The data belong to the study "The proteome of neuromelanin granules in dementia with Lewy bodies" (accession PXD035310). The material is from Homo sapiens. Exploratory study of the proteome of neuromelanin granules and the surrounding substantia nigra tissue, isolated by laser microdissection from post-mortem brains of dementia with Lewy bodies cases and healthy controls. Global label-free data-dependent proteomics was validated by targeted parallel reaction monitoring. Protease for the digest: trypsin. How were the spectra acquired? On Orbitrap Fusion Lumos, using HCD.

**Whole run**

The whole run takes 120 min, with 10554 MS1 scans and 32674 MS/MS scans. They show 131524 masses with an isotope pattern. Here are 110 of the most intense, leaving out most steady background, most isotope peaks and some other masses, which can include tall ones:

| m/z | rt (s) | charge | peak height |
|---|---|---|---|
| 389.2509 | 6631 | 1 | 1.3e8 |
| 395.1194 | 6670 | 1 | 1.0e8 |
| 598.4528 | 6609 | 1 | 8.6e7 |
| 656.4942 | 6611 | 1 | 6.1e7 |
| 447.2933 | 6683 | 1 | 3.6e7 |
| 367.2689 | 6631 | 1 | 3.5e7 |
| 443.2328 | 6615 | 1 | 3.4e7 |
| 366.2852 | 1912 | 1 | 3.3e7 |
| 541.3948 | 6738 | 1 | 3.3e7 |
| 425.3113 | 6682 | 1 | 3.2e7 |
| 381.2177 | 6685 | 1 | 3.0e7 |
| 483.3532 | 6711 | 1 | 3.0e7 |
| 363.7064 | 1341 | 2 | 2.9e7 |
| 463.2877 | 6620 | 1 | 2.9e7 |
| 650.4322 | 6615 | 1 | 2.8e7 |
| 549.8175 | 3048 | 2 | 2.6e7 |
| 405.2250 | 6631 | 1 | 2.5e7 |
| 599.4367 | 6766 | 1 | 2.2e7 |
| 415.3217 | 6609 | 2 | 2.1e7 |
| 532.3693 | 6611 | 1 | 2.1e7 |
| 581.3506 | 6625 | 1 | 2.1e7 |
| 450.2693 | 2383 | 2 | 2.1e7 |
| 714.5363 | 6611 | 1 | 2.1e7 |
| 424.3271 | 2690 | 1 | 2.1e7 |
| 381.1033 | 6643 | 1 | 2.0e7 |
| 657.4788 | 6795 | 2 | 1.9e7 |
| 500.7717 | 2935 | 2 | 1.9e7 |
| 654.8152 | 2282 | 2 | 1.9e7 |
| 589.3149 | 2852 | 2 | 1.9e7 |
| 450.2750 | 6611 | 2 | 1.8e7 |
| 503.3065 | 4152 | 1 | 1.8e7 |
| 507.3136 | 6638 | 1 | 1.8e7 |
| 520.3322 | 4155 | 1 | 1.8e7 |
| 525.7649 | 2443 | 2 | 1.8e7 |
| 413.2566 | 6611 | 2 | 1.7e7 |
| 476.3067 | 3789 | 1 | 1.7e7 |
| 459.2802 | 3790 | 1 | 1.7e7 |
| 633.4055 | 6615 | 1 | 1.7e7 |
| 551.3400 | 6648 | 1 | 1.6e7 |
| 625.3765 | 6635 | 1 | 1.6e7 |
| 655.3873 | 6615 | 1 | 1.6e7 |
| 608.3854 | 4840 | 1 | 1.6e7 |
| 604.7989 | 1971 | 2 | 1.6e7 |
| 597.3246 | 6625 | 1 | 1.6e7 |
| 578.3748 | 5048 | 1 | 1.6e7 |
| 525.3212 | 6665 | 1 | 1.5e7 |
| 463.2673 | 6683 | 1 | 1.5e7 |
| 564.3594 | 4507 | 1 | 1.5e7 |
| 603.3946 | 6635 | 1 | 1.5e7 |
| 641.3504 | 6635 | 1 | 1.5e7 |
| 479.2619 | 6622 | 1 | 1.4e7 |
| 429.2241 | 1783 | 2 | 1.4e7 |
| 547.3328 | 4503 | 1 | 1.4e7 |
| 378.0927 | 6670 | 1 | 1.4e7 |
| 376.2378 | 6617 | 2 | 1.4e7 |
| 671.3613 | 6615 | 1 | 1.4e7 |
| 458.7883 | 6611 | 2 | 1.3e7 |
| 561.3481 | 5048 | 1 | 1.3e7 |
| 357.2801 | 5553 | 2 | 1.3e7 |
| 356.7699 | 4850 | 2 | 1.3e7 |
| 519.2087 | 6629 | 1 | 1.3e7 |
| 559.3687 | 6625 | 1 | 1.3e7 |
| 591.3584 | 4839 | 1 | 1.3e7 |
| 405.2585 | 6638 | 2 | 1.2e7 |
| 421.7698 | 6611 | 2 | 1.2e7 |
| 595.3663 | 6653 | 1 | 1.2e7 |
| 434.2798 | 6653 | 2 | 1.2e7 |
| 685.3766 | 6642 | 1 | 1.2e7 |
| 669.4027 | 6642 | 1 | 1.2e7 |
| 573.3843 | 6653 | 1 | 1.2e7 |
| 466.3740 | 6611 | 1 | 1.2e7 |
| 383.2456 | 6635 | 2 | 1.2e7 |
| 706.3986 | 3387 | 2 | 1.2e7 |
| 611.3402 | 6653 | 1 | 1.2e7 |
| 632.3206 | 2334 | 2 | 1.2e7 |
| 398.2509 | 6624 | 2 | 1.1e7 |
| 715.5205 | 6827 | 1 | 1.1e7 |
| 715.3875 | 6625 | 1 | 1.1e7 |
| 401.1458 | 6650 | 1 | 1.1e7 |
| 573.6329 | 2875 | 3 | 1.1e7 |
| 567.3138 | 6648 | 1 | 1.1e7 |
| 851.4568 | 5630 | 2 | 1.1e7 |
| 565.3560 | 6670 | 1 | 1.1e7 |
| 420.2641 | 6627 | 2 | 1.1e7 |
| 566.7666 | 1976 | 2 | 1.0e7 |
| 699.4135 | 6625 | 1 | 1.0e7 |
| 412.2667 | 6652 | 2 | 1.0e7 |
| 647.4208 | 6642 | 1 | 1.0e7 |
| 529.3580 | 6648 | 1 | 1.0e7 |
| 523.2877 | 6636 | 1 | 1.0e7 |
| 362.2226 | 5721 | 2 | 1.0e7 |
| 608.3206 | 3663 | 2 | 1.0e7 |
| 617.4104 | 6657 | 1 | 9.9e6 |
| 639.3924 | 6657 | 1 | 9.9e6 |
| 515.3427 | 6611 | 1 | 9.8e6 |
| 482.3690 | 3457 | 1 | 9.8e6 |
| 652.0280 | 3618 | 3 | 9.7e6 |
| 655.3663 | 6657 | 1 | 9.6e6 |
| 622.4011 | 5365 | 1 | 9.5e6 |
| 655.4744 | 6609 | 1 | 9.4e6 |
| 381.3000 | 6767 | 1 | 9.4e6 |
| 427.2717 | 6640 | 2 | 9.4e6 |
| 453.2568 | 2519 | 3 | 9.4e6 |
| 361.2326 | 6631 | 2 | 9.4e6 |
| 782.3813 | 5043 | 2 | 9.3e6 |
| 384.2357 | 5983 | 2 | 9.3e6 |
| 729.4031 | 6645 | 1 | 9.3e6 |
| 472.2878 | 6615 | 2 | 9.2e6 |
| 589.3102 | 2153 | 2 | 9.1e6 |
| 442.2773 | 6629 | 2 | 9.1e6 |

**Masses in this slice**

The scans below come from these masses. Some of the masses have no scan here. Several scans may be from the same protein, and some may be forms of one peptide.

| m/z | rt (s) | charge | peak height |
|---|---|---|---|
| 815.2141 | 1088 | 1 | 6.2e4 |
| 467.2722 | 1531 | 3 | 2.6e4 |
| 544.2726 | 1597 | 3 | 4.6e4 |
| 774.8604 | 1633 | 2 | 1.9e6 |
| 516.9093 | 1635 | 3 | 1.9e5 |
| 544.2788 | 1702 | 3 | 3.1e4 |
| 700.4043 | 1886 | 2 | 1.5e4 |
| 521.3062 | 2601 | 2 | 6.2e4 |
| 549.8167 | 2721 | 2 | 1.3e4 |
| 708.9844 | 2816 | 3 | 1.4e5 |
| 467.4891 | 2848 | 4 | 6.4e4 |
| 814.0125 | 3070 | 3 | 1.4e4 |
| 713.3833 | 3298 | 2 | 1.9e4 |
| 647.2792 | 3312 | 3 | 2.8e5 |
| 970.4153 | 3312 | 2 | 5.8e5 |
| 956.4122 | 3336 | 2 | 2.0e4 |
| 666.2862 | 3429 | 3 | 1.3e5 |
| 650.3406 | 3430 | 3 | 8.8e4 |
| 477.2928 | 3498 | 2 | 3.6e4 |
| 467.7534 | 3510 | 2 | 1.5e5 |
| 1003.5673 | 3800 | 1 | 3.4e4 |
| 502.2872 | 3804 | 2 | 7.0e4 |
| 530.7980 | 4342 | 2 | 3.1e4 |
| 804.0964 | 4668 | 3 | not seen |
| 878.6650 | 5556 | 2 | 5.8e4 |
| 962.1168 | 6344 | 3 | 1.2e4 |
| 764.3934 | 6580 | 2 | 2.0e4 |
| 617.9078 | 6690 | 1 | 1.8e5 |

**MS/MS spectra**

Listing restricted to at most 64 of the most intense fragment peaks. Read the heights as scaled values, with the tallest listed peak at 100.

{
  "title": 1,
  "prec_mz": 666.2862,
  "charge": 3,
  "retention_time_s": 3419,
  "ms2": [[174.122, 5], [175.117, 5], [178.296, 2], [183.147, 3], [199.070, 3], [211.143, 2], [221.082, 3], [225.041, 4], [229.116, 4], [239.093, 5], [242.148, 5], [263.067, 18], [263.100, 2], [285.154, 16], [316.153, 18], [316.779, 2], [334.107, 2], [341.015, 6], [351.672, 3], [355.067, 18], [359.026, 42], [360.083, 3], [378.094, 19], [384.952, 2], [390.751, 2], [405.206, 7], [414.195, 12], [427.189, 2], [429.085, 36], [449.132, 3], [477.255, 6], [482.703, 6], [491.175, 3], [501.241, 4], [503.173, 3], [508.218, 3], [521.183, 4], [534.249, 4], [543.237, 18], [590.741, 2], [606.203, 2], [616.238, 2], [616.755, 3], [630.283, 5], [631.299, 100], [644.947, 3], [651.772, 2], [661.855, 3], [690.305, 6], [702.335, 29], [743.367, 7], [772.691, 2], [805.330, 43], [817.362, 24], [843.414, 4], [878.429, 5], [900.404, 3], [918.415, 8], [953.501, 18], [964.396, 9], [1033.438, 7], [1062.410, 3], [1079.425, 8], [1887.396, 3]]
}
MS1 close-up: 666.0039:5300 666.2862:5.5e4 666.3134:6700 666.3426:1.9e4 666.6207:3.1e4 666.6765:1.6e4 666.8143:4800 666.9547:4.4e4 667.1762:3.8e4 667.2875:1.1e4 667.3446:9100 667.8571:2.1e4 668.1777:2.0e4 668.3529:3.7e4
Annotated peaks: y(5) 631.30, b(6) 805.33, y(6) 702.34, y(7) 817.36, int(DM[Oxidation]D) 378.09, b(4) 543.24, y(5)++ 316.15, int(DM[Oxidation]) 263.07, b(2) 285.15, b(3) 414.20, y(8) 964.40, y(9) 1079.43, b(7) 918.42, b(8) 1033.44, y(3) 405.21, b(5) 690.31, y(8)++ 482.70, y(1) 175.12, int(DI) 229.12, int(EEFD) 521.18, y(4) 534.25, int(DIDM[Oxidation]) 491.18, int(DM[Oxidation]DA) 449.13, precursor-CH4SO+++ 644.95, b(7)-H2O 900.40, y(6)++ 351.67, int(FD) 263.10, int(M[Oxidation]DA) 334.11
Assignment: [Carbamidomethyl]-VQEEFDIDM[Oxidation]DAPETER
Conf.: 75%
Next best: other, probability 25%
Protein: Calmodulin regulator protein PCP4 (PCP4, P48539), if the peptide is right

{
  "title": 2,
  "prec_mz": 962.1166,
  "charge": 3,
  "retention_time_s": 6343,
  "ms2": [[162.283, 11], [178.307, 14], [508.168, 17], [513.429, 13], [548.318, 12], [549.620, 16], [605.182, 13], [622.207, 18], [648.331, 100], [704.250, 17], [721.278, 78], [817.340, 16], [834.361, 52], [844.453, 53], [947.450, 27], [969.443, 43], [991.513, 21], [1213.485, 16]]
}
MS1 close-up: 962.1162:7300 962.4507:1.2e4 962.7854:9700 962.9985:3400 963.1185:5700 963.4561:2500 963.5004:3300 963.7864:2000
Annotated peaks: y(5) 648.33, b(6) 721.28, y(7) 844.45, b(7) 834.36, y(17)++ 969.44, b(8) 947.45, y(8) 991.51, b(5) 622.21, b(6)-NH3 704.25, b(4) 508.17, b(7)-NH3 817.34, b(5)-NH3 605.18
Assignment: [Carbamidomethyl]-SSEM[Oxidation]NVLIPTEGGDFNEFPVPEQFK
Conf.: 30%
Next best: SSE[Carbamidomethyl]M[Oxidation]NVLIPTEGGDFNEFPVPEQFK, probability 5%; other, probability 65%
Protein: Adenylyl cyclase-associated protein 1 (CAP1, Q01518), if the peptide is right

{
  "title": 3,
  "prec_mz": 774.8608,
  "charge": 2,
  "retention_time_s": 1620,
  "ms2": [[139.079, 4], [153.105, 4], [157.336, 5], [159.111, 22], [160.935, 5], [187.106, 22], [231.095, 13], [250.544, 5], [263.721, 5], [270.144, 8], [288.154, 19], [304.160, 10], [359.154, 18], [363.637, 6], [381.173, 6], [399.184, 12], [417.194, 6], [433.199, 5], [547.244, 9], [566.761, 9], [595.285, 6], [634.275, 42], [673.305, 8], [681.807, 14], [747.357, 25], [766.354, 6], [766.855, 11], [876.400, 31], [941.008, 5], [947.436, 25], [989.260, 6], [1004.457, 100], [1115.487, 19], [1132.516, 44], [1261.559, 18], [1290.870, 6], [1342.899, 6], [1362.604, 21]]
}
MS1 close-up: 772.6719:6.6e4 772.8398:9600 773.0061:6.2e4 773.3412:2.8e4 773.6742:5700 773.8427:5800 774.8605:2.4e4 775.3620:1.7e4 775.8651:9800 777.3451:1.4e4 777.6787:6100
Annotated peaks: y(9) 1004.46, y(10) 1132.52, y(5) 634.28, y(7) 876.40, y(6) 747.36, y(8) 947.44, a(2) 159.11, b(2) 187.11, y(12) 1362.60, b(3) 288.15, y(10)-NH3 1115.49, y(11) 1261.56, int(TEQ) 359.15, y(12)++ 681.81, int(TE) 231.10, b(4)-H2O 399.18, y(2) 304.16, y(10)++ 566.76, y(4) 547.24, b(3)-H2O 270.14, b(7) 673.31, b(4) 417.19, y(3) 433.20
Assignment: SVTEQGAELSNEER
Conf.: 99%
Protein: 14-3-3 protein zeta/delta (YWHAZ, P63104)

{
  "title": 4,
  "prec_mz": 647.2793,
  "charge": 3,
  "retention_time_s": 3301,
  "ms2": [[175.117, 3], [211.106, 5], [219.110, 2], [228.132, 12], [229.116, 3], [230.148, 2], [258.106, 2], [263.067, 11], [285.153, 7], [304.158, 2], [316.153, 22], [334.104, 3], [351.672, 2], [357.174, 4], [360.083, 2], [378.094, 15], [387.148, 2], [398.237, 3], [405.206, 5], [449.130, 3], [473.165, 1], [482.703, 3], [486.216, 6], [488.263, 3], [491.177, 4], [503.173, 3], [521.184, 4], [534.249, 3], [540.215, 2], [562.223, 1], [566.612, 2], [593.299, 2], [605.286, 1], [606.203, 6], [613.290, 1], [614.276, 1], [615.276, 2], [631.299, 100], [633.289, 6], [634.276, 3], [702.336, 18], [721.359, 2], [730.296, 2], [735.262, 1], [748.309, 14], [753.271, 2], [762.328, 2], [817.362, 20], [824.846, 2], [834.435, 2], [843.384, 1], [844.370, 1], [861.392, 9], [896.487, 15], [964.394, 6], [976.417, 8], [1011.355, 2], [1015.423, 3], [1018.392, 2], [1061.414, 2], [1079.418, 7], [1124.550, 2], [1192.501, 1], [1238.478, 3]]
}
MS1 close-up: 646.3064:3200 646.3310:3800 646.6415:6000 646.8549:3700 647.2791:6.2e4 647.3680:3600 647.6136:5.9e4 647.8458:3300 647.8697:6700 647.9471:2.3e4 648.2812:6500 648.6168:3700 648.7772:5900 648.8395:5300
Annotated peaks: y(5) 631.30, y(5)++ 316.15, y(7) 817.36, y(6) 702.34, int(DM[Oxidation]D) 378.09, b(6) 748.31, b(2) 228.13, int(DM[Oxidation]) 263.07, b(7) 861.39, b(8) 976.42, y(9) 1079.42, b(5) 633.29, b(4) 486.22, y(8) 964.39, y(3) 405.21, b(2)-NH3 211.11, b(3) 357.17, int(DIDM[Oxidation]) 491.18, int(EEFD) 521.18, y(9)-CH4SO 1015.42, b(10) 1238.48, int(DM[Oxidation]DA) 449.13, y(4) 534.25, y(8)++ 482.70, y(1) 175.12, int(DI) 229.12, int(M[Oxidation]DA) 334.10, int(QE) 258.11, y(2) 304.16, y(9)-H2O 1061.41, b(6)-H2O 730.30, int(QEE) 387.15, b(5)-H2O 615.28, y(9)++ 540.22, y(6)++ 351.67, y(5)-H2O 613.29, a(5) 605.29, y(5)-NH3 614.28, b(7)-NH3 844.37, y(10) 1192.50, b(7)-H2O 843.38
Assignment: VQEEFDIDM[Oxidation]DAPETER
Conf.: 99%
Protein: Calmodulin regulator protein PCP4 (PCP4, P48539)

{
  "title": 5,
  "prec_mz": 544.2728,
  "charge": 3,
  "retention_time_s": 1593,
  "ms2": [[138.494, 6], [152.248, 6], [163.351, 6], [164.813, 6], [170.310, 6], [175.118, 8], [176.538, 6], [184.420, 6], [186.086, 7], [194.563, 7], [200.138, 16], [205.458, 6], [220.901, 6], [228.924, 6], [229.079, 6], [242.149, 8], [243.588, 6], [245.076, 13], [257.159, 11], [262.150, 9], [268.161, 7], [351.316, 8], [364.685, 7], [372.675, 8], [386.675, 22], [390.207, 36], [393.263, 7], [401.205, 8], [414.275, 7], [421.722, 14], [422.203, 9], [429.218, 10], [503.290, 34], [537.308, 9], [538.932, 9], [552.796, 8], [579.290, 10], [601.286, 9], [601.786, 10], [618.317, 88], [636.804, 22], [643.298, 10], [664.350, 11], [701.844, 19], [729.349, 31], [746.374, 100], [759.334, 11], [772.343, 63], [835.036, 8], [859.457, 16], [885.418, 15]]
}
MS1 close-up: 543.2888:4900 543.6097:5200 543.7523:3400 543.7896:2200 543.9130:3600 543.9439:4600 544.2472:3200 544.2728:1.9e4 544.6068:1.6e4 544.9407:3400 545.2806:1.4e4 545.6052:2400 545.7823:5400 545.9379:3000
Annotated peaks: y(6) 746.37, y(5) 618.32, b(6) 772.34, y(3) 390.21, y(4) 503.29, y(6)-NH3 729.35, b(6)++ 386.68, y(7) 859.46, b(7) 885.42, y(7)-NH3++ 421.72, b(2) 257.16, b(5) 643.30, y(5)-NH3 601.29, y(2) 262.15, y(1) 175.12, int(LQ) 242.15, y(6)-H2O++ 364.69
Assignment: [Carbamidomethyl]-AKEEQELQDIQSR
Conf.: 30%
Next best: AKE[Carbamidomethyl]EQELQDIQSR, probability 15%; AKEE[Carbamidomethyl]QELQDIQSR, probability 15%; AK[Carbamidomethyl]EEQELQDIQSR, probability 10%; other, probability 30%
Protein: Isoform 4 of Neuronal membrane glycoprotein M6-b (GPM6B, Q13491-4), if the peptide is right

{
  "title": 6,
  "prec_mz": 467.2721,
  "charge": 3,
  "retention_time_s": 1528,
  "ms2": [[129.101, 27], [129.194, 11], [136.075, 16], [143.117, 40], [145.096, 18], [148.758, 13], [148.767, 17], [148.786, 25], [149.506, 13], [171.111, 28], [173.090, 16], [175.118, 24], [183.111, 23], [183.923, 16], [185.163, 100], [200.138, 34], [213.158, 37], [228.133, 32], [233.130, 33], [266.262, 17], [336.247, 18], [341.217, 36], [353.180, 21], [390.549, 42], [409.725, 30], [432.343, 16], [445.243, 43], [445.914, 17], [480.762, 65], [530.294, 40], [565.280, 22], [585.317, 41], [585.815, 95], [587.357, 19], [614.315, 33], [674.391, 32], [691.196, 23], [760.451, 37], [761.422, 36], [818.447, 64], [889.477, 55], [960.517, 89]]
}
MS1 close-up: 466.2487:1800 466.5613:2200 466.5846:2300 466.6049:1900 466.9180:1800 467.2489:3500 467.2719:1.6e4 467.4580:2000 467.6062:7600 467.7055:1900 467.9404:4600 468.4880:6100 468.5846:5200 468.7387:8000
Annotated peaks: a(2) 185.16, y(11)-NH3++ 585.82, y(9) 960.52, y(9)++ 480.76, y(7) 818.45, y(8) 889.48, y(8)++ 445.24, y(11)-H2O++ 585.32, y(10)++ 530.29, int(VA-CO) 143.12, b(2) 213.16, b(3) 341.22, y(6) 761.42, int(QV-CO) 200.14, int(QV) 228.13, y(5) 674.39, y(7)++ 409.73, int(VA) 171.11, y(1) 175.12, y(4) 587.36
Assignment: VIQVAAGSSNLK[Carbamidomethyl]R
Conf.: 70%
Next best: other, probability 30%
Protein: Aldehyde dehydrogenase, mitochondrial (ALDH2, P05091), if the peptide is right

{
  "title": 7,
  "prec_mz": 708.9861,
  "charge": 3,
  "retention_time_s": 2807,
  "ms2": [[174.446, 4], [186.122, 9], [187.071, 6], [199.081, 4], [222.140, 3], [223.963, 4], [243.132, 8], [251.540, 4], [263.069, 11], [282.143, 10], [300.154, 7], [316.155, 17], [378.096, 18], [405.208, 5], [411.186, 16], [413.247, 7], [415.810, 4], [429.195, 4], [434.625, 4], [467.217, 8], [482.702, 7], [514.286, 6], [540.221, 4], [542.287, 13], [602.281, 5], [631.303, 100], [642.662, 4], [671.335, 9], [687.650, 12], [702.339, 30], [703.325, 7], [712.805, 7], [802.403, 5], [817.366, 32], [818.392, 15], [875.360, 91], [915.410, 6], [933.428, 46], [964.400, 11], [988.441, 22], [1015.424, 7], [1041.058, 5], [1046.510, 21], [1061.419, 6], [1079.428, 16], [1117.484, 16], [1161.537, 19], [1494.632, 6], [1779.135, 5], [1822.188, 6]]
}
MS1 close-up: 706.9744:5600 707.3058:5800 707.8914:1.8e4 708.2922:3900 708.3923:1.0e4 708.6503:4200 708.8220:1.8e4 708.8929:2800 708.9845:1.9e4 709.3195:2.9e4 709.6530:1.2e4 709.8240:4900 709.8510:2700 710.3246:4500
Annotated peaks: y(5) 631.30, b(7) 933.43, y(7) 817.37, y(6) 702.34, b(8) 1046.51, b(9) 1161.54, int(DM[Oxidation]D) 378.10, y(5)++ 316.16, y(9) 1079.43, b(4) 542.29, precursor-CH4SO+++ 687.65, y(8) 964.40, int(DM[Oxidation]) 263.07, b(5) 671.34, b(7)++ 467.22, y(8)++ 482.70, b(3) 413.25, y(9)-CH4SO 1015.42, b(12) 1494.63, b(7)-H2O 915.41, y(9)-H2O 1061.42, int(DA) 187.07, y(3) 405.21, y(9)++ 540.22
Assignment: K[Carbamidomethyl]VQEEFDIDM[Oxidation]DAPETER
Conf.: 45%
Next best: [Carbamidomethyl]-KVQEEFDIDM[Oxidation]DAPETER, probability 40%; other, probability 15%
Protein: Calmodulin regulator protein PCP4 (PCP4, P48539)

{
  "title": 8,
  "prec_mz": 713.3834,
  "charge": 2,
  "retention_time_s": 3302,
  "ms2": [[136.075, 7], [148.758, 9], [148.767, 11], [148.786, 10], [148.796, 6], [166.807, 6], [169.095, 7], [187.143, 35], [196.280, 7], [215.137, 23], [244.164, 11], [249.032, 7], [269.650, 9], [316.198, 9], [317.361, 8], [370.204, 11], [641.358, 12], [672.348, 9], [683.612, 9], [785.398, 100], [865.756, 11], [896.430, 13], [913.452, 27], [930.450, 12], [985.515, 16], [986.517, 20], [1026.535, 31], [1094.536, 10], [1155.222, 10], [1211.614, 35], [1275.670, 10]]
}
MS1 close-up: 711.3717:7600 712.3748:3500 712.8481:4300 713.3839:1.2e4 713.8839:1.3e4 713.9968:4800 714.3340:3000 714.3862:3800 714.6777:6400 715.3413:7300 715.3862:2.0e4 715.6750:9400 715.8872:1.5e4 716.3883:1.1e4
Annotated peaks: y(7) 785.40, y(11) 1211.61, a(2) 187.14, y(9) 1026.54, y(8) 913.45, b(2) 215.14, y(8)-NH3 896.43, b(6) 641.36, y(2) 244.16, int(QLQ) 370.20
Assignment: TLGQLQPDELSPK
Conf.: 90%
Protein: Receptor-type tyrosine-protein phosphatase N2 (PTPRN2, Q92932)

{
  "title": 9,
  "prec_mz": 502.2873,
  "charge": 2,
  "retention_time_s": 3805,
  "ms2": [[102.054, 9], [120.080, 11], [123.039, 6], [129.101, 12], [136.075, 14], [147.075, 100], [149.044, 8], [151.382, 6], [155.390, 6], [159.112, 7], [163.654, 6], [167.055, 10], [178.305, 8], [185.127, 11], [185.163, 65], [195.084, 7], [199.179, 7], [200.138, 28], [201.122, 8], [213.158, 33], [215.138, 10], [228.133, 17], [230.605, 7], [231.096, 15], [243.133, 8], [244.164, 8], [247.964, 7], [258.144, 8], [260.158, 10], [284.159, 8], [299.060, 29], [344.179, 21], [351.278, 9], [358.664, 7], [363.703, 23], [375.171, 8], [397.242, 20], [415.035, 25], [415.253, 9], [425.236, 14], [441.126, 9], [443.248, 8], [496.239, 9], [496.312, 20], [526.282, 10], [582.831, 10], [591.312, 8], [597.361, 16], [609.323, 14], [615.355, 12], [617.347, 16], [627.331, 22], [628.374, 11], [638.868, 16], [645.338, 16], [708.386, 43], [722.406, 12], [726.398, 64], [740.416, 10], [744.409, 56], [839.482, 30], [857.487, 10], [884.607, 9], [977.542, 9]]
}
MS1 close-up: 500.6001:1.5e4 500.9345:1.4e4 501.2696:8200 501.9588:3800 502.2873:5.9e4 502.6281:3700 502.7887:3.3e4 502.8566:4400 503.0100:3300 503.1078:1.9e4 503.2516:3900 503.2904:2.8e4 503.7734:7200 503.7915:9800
Annotated peaks: y(2) 147.08, a(2) 185.16, b(7)-H2O 726.40, b(7) 744.41, b(2) 213.16, b(8)-H2O 839.48, int(TEI) 344.18, b(5)-H2O 496.31, b(4)-H2O 397.24, b(6)-H2O 597.36, int(TE) 231.10, int(IA) 185.13, y(3) 260.16, int(EI-CO) 215.14, b(8) 857.49, immonium E 102.05, b(4) 415.25, int(VT) 201.12, int(VTEI) 443.25, int(EI) 243.13
Assignment: LVTTVTEIAG
Conf.: 90%
Protein: Adenylyl cyclase-associated protein 1 (CAP1, Q01518)

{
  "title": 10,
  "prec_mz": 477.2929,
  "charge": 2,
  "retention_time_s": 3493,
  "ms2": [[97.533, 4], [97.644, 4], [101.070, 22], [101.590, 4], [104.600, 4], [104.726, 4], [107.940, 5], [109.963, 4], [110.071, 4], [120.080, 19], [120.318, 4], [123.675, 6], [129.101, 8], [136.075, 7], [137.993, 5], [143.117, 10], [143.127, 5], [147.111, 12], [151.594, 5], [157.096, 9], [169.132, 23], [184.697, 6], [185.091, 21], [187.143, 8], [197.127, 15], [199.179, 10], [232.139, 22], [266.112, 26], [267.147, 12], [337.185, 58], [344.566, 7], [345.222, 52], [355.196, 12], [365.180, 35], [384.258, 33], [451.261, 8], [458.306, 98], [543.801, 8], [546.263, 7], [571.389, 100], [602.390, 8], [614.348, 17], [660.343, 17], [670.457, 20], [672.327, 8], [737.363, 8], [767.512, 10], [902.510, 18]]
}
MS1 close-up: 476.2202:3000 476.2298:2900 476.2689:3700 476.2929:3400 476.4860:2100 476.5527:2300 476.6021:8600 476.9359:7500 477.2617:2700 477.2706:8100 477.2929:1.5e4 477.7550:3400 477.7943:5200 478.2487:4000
Annotated peaks: y(5) 571.39, y(4) 458.31, y(3) 345.22, b(4)-H2O 365.18, y(7)++ 384.26, b(3)-H2O 266.11, int(PV-CO) 169.13, y(2) 232.14, y(6) 670.46, int(PV) 197.13, y(7) 767.51
Assignment: EGPVLILGR
Conf.: 99%
Protein: Peptidyl-glycine alpha-amidating monooxygenase (PAM, P19021)

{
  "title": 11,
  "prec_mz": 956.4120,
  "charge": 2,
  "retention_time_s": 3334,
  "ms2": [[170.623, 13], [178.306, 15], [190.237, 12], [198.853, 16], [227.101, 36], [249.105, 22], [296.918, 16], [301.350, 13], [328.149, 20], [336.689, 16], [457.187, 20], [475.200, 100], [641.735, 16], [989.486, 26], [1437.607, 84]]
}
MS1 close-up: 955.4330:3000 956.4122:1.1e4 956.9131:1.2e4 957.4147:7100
Annotated peaks: y(4) 475.20, b(12) 1437.61, int(PE) 227.10, b(8) 989.49, y(2) 249.11, y(4)-H2O 457.19, int(PET) 328.15
Assignment: KVQEEFDIDM[Oxidation]DAPETE
Conf.: 60%
Next best: other, probability 40%
Protein: Calmodulin regulator protein PCP4 (PCP4, P48539), if the peptide is right

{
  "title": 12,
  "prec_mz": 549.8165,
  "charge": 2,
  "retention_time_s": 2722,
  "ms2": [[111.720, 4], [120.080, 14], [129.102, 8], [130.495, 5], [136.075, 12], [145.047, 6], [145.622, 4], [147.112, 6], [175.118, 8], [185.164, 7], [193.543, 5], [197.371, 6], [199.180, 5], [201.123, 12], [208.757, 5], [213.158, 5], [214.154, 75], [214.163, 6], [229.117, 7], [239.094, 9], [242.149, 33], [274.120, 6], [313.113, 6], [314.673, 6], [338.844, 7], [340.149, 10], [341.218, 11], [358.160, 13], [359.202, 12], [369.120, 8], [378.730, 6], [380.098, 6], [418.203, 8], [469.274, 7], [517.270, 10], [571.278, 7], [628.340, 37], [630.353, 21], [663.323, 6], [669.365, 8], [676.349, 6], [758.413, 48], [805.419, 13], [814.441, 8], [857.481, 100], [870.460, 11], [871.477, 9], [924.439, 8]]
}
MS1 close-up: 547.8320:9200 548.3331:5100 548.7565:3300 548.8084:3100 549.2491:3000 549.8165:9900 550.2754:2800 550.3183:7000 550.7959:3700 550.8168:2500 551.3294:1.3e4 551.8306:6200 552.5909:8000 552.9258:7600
Annotated peaks: y(7) 857.48, a(2) 214.15, y(6) 758.41, b(2) 242.15, y(5) 630.35, b(3) 341.22, y(4) 517.27, y(3) 418.20, y(1) 175.12, b(4) 469.27, int(IV-CO) 185.16, int(IV) 213.16
Assignment: [Carbamidomethyl]-AIVQLVNER
Conf.: 70%
Next best: other, probability 30%
Protein: Platelet-activating factor acetylhydrolase IB subunit alpha1 (PAFAH1B3, Q15102), if the peptide is right

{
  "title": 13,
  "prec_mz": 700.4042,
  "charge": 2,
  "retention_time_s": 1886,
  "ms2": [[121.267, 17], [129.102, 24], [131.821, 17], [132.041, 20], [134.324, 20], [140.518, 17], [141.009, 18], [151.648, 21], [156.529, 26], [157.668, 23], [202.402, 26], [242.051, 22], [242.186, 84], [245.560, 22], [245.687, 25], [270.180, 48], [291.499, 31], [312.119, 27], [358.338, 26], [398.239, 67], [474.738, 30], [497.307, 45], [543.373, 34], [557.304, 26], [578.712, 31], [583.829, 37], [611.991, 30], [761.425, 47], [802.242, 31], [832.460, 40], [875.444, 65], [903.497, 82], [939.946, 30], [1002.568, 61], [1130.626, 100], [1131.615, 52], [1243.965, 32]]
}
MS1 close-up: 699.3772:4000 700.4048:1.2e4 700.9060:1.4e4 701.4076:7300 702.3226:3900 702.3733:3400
Annotated peaks: y(11) 1130.63, a(2) 242.19, y(9) 903.50, b(3) 398.24, y(10) 1002.57, b(2) 270.18, y(7) 761.43, b(4) 497.31, y(8) 832.46, y(11)-NH3++ 557.30, a(1) 129.10
Assignment: [Carbamidomethyl]-VIQVAAGSSNLKR
Conf.: 35%
Next best: other, probability 65%
Protein: Aldehyde dehydrogenase, mitochondrial (ALDH2, P05091), if the peptide is right

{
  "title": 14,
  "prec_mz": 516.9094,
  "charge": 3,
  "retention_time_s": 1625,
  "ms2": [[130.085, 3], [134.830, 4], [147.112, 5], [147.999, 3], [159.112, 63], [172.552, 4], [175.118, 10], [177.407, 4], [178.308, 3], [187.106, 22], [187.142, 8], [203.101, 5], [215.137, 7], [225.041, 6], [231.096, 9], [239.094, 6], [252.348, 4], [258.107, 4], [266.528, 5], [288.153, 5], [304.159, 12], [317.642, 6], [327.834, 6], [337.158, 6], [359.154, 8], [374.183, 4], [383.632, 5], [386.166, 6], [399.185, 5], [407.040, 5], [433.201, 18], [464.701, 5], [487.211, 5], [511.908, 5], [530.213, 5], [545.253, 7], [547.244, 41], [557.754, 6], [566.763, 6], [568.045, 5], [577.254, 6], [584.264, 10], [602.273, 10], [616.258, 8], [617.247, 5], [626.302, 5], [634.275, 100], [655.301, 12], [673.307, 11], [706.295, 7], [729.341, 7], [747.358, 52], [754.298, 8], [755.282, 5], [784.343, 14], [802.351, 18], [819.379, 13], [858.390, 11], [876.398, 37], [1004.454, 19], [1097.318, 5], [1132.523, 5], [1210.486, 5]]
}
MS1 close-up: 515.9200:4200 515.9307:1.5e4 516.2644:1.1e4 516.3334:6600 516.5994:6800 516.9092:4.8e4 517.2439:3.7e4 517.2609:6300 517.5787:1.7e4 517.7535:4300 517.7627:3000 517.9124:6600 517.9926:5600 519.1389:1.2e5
Same neutral mass as scan 3, in a different charge state and at about the same time. Recurring here: that scan's y(3), y(4), y(5), y(6), y(7), y(9), y(10) and y(10)++.
Annotated peaks: y(5) 634.28, a(2) 159.11, y(6) 747.36, y(4) 547.24, y(7) 876.40, b(2) 187.11, y(9) 1004.45, y(3) 433.20, b(8) 802.35, b(8)-H2O 784.34, y(2) 304.16, b(7)-H2O 655.30, b(7) 673.31, y(7)-H2O 858.39, b(6) 602.27, y(1) 175.12, b(6)-H2O 584.26, int(TE) 231.10, y(5)-H2O 616.26, int(TEQ) 359.15, b(5) 545.25, y(6)-H2O 729.34, y(10)++ 566.76, y(5)++ 317.64, y(10)-H2O++ 557.75, int(EQGA) 386.17, y(5)-NH3 617.25, b(4)-H2O 399.19, int(TE-CO) 203.10, y(4)-NH3 530.21, b(3) 288.15, y(10) 1132.52, int(EQ) 258.11, y(6)++ 374.18
Assignment: SVTEQGAELSNEER
Conf.: 99%
Protein: 14-3-3 protein zeta/delta (YWHAZ, P63104)

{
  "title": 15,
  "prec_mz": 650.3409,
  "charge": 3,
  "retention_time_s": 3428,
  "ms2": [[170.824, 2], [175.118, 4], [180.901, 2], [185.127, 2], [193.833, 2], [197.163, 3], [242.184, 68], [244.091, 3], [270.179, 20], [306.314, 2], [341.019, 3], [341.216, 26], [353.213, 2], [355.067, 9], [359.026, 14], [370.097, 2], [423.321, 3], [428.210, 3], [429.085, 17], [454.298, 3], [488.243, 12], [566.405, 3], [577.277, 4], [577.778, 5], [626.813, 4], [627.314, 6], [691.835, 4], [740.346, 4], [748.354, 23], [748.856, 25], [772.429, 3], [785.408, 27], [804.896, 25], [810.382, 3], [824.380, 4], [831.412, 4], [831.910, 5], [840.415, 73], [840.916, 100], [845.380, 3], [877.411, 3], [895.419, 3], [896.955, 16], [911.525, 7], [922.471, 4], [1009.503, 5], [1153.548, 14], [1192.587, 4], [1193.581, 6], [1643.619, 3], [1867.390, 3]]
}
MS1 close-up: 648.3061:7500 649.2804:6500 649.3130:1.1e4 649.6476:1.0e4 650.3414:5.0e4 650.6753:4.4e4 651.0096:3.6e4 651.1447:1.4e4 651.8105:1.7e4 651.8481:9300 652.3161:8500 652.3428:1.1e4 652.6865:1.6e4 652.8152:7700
Annotated peaks: y(16)++ isotope 840.92, y(16)++ 840.42, a(2) 242.18, y(7) 785.41, b(3) 341.22, y(14)++ isotope 748.86, y(15)++ 804.90, y(14)++ 748.35, b(2) 270.18, y(17)++ 896.96, y(11) 1153.55, y(4) 488.24, y(12)++ isotope 627.31, y(11)++ isotope 577.78, y(9) 1009.50, y(16)-H2O++ isotope 831.91, y(11)++ 577.28, y(12)++ 626.81, y(8) 922.47, y(16)-H2O++ 831.41, y(1) 175.12, b(4) 454.30, int(AINE) 428.21, int(NE) 244.09, int(IA) 185.13
Assignment: [Carbamidomethyl]-VIAINEVGSSHPSLPSER
Conf.: 80%
Next best: other, probability 20%
Protein: Neurofascin (NFASC, O94856), if the peptide is right

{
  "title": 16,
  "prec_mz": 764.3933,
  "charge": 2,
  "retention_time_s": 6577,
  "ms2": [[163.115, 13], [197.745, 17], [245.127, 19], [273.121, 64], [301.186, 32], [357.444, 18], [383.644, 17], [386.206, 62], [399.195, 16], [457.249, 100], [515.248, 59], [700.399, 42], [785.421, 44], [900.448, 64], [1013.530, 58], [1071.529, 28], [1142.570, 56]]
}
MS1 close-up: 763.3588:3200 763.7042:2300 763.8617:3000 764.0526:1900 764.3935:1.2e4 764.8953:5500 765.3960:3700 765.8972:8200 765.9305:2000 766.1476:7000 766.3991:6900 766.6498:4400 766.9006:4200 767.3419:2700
Annotated peaks: b(4) 457.25, b(3) 386.21, y(9) 1142.57, y(8) 1071.53, y(2)-NH3 245.13
Assignment: QKEAYLEFEKSR
Conf.: 60%
Next best: other, probability 40%
Protein: PH and SEC7 domain-containing protein 1 (PSD, A5PKW4), if the peptide is right

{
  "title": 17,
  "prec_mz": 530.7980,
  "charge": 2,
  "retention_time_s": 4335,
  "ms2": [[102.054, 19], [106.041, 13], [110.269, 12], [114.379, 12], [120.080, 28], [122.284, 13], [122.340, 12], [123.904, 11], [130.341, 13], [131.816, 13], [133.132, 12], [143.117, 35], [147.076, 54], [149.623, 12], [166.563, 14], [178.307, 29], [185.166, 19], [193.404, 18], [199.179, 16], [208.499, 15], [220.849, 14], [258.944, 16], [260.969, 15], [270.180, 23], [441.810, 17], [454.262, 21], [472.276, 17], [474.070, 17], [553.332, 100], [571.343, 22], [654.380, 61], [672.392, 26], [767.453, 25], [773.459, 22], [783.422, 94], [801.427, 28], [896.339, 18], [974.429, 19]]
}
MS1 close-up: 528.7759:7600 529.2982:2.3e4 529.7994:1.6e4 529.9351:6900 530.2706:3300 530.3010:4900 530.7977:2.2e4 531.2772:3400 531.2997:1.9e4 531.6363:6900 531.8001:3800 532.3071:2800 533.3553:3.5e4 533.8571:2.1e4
Against scan 9, the neutral mass is about 57.02 Da heavier. Shared peaks include that scan's y(2). Shifted by that mass: scan 9's b(2) to 270.18, b(4) to 472.28, b(7) to 801.43.
Annotated peaks: b(5)-H2O 553.33, b(7)-H2O 783.42, b(6)-H2O 654.38, y(2) 147.08, a(1) 143.12, b(7) 801.43, b(6) 672.39, b(2) 270.18, b(5) 571.34, b(4)-H2O 454.26, immonium E 102.05, b(4) 472.28
Assignment: [Carbamidomethyl]-LVTTVTEIAG
Conf.: 75%
Next best: other, probability 25%
Protein: Adenylyl cyclase-associated protein 1 (CAP1, Q01518), if the peptide is right

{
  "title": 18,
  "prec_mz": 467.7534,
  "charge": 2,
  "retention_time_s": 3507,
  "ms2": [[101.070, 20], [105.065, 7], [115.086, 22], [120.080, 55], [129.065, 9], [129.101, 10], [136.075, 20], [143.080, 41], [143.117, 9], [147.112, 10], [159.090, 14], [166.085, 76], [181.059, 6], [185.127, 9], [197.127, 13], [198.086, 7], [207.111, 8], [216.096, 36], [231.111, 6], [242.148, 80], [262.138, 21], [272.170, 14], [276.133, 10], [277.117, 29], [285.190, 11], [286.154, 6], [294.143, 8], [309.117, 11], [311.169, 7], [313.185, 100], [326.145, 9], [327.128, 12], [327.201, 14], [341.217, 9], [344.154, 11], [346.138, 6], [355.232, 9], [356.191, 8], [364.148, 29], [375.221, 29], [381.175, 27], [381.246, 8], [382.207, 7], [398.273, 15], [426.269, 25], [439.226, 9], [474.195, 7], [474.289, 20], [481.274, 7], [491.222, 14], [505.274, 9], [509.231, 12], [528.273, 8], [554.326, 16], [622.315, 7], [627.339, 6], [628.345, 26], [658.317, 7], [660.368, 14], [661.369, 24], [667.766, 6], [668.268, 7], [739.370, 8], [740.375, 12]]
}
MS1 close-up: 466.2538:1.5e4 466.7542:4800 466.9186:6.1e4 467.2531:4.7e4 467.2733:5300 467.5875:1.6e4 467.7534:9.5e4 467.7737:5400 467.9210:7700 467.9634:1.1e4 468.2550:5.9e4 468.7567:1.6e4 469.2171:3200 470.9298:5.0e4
Annotated peaks: b(4) 313.19, b(3) 242.15, y(1) 166.09, immonium F 120.08, b(2) 143.08, int(QS) 216.10, y(3)-NH3 364.15, y(2)-NH3 277.12, y(3) 381.18, b(5) 426.27, a(2) 115.09, immonium Q 101.07, b(6) 554.33, a(5) 398.27, y(4)-H2O 491.22, y(4) 509.23, int(QSQ) 344.15, a(4) 285.19, y(2)-H2O 276.13, int(AI) 185.13, int(QSQ-H2O) 326.15, int(AVAI) 355.23, y(2) 294.14, y(5) 622.32, int(QS-H2O) 198.09
Assignment: AAVAIQSQF
Conf.: 99%
Protein: Calmodulin regulator protein PCP4 (PCP4, P48539)

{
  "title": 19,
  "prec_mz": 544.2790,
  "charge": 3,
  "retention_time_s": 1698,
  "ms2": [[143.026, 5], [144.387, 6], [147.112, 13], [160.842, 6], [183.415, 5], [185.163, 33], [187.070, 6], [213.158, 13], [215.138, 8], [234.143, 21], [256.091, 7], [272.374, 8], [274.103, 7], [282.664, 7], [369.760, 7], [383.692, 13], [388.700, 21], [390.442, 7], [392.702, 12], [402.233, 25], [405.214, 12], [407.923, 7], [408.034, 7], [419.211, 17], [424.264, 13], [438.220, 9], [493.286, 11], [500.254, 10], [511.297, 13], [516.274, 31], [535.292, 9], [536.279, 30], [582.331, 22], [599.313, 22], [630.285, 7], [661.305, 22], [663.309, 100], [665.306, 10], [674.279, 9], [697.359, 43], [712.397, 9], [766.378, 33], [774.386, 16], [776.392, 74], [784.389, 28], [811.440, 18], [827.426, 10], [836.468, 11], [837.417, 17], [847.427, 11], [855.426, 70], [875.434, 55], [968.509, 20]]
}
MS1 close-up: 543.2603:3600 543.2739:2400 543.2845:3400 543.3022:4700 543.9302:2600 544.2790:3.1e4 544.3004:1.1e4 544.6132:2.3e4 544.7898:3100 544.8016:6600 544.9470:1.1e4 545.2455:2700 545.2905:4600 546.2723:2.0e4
Annotated peaks: y(6) 663.31, y(7) 776.39, b(8) 855.43, b(6) 697.36, b(7)-H2O 766.38, y(5) 516.27, b(7) 784.39, y(4) 402.23, y(6)-CH4SO 599.31, b(5) 582.33, y(7)++ 388.70, y(2) 234.14, b(9) 968.51, b(8)-H2O 837.42, b(8)-H2O++ 419.21, b(4) 511.30, b(3) 424.26, b(7)-H2O++ 383.69, y(1) 147.11, b(7)++ 392.70, b(4)-H2O 493.29, y(8) 847.43, a(8) 827.43, y(7)-CH4SO 712.40, b(5)-H2O++ 282.66, int(SAD-H2O) 256.09, int(SAD) 274.10, int(AD) 187.07
Assignment: [Carbamidomethyl]-RPISADSAIM[Oxidation]NPASK
Conf.: 70%
Next best: other, probability 30%
Protein: Clathrin heavy chain 1 (CLTC, Q00610), if the peptide is right

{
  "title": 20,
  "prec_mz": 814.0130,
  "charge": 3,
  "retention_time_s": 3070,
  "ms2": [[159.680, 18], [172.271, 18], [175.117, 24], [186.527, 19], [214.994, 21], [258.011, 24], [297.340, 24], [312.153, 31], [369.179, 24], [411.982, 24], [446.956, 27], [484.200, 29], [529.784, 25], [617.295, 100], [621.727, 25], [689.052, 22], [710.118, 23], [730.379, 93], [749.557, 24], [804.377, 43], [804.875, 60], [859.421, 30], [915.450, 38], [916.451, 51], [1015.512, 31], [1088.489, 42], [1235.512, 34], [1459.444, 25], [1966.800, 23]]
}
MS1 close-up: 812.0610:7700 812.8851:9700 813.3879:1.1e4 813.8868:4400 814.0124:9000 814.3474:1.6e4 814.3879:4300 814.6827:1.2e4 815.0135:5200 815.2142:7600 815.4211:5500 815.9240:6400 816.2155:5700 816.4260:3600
Annotated peaks: y(5) 617.30, y(6) 730.38, y(9) 1088.49, y(10) 1235.51, b(3)-H2O 312.15, y(7) 859.42, b(5)-H2O 484.20, y(1) 175.12
Assignment: ETVGDLEAM[Oxidation]NEM[Oxidation]NDELQENAR
Conf.: 90%
Protein: Dynactin subunit 1 (DCTN1, Q14203)

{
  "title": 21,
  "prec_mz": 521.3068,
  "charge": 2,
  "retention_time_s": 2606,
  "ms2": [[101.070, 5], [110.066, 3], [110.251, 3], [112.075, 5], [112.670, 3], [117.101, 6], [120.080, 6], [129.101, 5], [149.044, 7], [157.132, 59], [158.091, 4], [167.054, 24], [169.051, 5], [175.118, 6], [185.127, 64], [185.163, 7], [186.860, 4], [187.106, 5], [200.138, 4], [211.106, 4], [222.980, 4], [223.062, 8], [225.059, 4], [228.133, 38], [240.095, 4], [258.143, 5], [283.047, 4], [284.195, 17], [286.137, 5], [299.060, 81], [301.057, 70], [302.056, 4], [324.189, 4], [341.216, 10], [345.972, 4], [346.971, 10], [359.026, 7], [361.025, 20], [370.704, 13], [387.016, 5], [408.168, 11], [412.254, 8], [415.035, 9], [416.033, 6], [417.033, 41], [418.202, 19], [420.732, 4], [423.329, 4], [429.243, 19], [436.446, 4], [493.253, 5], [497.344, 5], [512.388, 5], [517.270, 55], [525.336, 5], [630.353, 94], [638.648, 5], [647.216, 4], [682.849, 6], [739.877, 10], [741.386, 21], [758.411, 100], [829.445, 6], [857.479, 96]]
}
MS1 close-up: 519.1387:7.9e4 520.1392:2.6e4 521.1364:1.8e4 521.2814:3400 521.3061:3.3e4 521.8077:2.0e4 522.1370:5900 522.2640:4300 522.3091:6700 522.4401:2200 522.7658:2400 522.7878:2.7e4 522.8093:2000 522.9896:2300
Annotated peaks: y(6) 758.41, y(7) 857.48, y(5) 630.35, b(2) 185.13, a(2) 157.13, y(4) 517.27, int(VQ) 228.13, y(6)-NH3 741.39, y(7)++ 429.24, y(3) 418.20, b(3) 284.20, y(6)-H2O++ 370.70, int(IVQ) 341.22, b(4) 412.25, y(1) 175.12, a(5) 497.34, immonium Q 101.07, b(5) 525.34, int(VQ-CO) 200.14, y(7)-NH3++ 420.73, y(1)-NH3 158.09
Assignment: AIVQLVNER
Conf.: 99%
Protein: Platelet-activating factor acetylhydrolase IB subunit alpha1 (PAFAH1B3, Q15102)

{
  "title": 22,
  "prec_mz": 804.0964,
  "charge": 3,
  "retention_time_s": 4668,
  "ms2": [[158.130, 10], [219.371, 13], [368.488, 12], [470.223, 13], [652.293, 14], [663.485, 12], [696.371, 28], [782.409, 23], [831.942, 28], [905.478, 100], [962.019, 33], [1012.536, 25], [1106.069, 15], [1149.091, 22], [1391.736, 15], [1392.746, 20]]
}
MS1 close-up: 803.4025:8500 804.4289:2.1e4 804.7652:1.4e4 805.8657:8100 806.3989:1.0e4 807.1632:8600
Annotated peaks: y(17)++ 905.48, y(18)++ 962.02, y(16)++ 831.94, y(13)++ 696.37, y(19)++ 1012.54, y(15)++ 782.41, y(22)++ 1149.09, y(13) isotope 1392.75, y(13) 1391.74, b(5)-H2O 470.22
Assignment: ISGETIFVTAPH[Carbamidomethyl]EATAGIIGVNR
Conf.: 25%
Next best: ISGETIFVTAPHE[Carbamidomethyl]ATAGIIGVNR, probability 5%; other, probability 70%
Protein: Clathrin heavy chain 1 (CLTC, Q00610), if the peptide is right

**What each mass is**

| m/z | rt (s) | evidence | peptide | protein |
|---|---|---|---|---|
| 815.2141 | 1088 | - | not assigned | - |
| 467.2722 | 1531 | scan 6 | VIQVAAGSSNLK[Carbamidomethyl]R (uncertain) | ALDH2, if the peptide is right |
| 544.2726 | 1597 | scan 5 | [Carbamidomethyl]-AKEEQELQDIQSR (only a guess) | GPM6B, if the peptide is right |
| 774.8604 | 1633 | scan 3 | SVTEQGAELSNEER | YWHAZ |
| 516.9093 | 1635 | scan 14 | SVTEQGAELSNEER | YWHAZ |
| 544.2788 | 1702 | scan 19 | [Carbamidomethyl]-RPISADSAIM[Oxidation]NPASK (uncertain) | CLTC, if the peptide is right |
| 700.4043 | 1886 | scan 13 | [Carbamidomethyl]-VIQVAAGSSNLKR (only a guess) | ALDH2, if the peptide is right |
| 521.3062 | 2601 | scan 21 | AIVQLVNER | PAFAH1B3 |
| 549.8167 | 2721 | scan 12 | [Carbamidomethyl]-AIVQLVNER (uncertain) | PAFAH1B3, if the peptide is right |
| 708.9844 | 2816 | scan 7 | K[Carbamidomethyl]VQEEFDIDM[Oxidation]DAPETER (site uncertain) | PCP4 |
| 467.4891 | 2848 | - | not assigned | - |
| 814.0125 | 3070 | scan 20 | ETVGDLEAM[Oxidation]NEM[Oxidation]NDELQENAR | DCTN1 |
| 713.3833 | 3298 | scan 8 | TLGQLQPDELSPK | PTPRN2 |
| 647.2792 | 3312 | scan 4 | VQEEFDIDM[Oxidation]DAPETER | PCP4 |
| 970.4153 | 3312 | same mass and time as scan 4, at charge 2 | VQEEFDIDM[Oxidation]DAPETER | PCP4 |
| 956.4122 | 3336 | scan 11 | KVQEEFDIDM[Oxidation]DAPETE (uncertain) | PCP4, if the peptide is right |
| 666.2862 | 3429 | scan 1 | [Carbamidomethyl]-VQEEFDIDM[Oxidation]DAPETER (uncertain) | PCP4, if the peptide is right |
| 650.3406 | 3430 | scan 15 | [Carbamidomethyl]-VIAINEVGSSHPSLPSER (uncertain) | NFASC, if the peptide is right |
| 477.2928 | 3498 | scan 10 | EGPVLILGR | PAM |
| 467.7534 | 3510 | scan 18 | AAVAIQSQF | PCP4 |
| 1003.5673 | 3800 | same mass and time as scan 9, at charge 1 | LVTTVTEIAG | CAP1 |
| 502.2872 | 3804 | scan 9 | LVTTVTEIAG | CAP1 |
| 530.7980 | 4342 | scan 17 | [Carbamidomethyl]-LVTTVTEIAG (uncertain) | CAP1, if the peptide is right |
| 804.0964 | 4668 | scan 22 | ISGETIFVTAPH[Carbamidomethyl]EATAGIIGVNR (only a guess) | CLTC, if the peptide is right |
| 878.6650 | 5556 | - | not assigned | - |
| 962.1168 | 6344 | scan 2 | [Carbamidomethyl]-SSEM[Oxidation]NVLIPTEGGDFNEFPVPEQFK (only a guess) | CAP1, if the peptide is right |
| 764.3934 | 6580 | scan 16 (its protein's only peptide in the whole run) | QKEAYLEFEKSR (uncertain) | PSD, if the peptide is right (rests on one peptide) |
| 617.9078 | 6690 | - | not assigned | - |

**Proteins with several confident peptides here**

- Scans 4, 7 and 18: 3 peptides of Calmodulin regulator protein PCP4 (PCP4, P48539). These scans cover residues 25-50 of its 62 residues. Scans 1 and 11 may belong here too.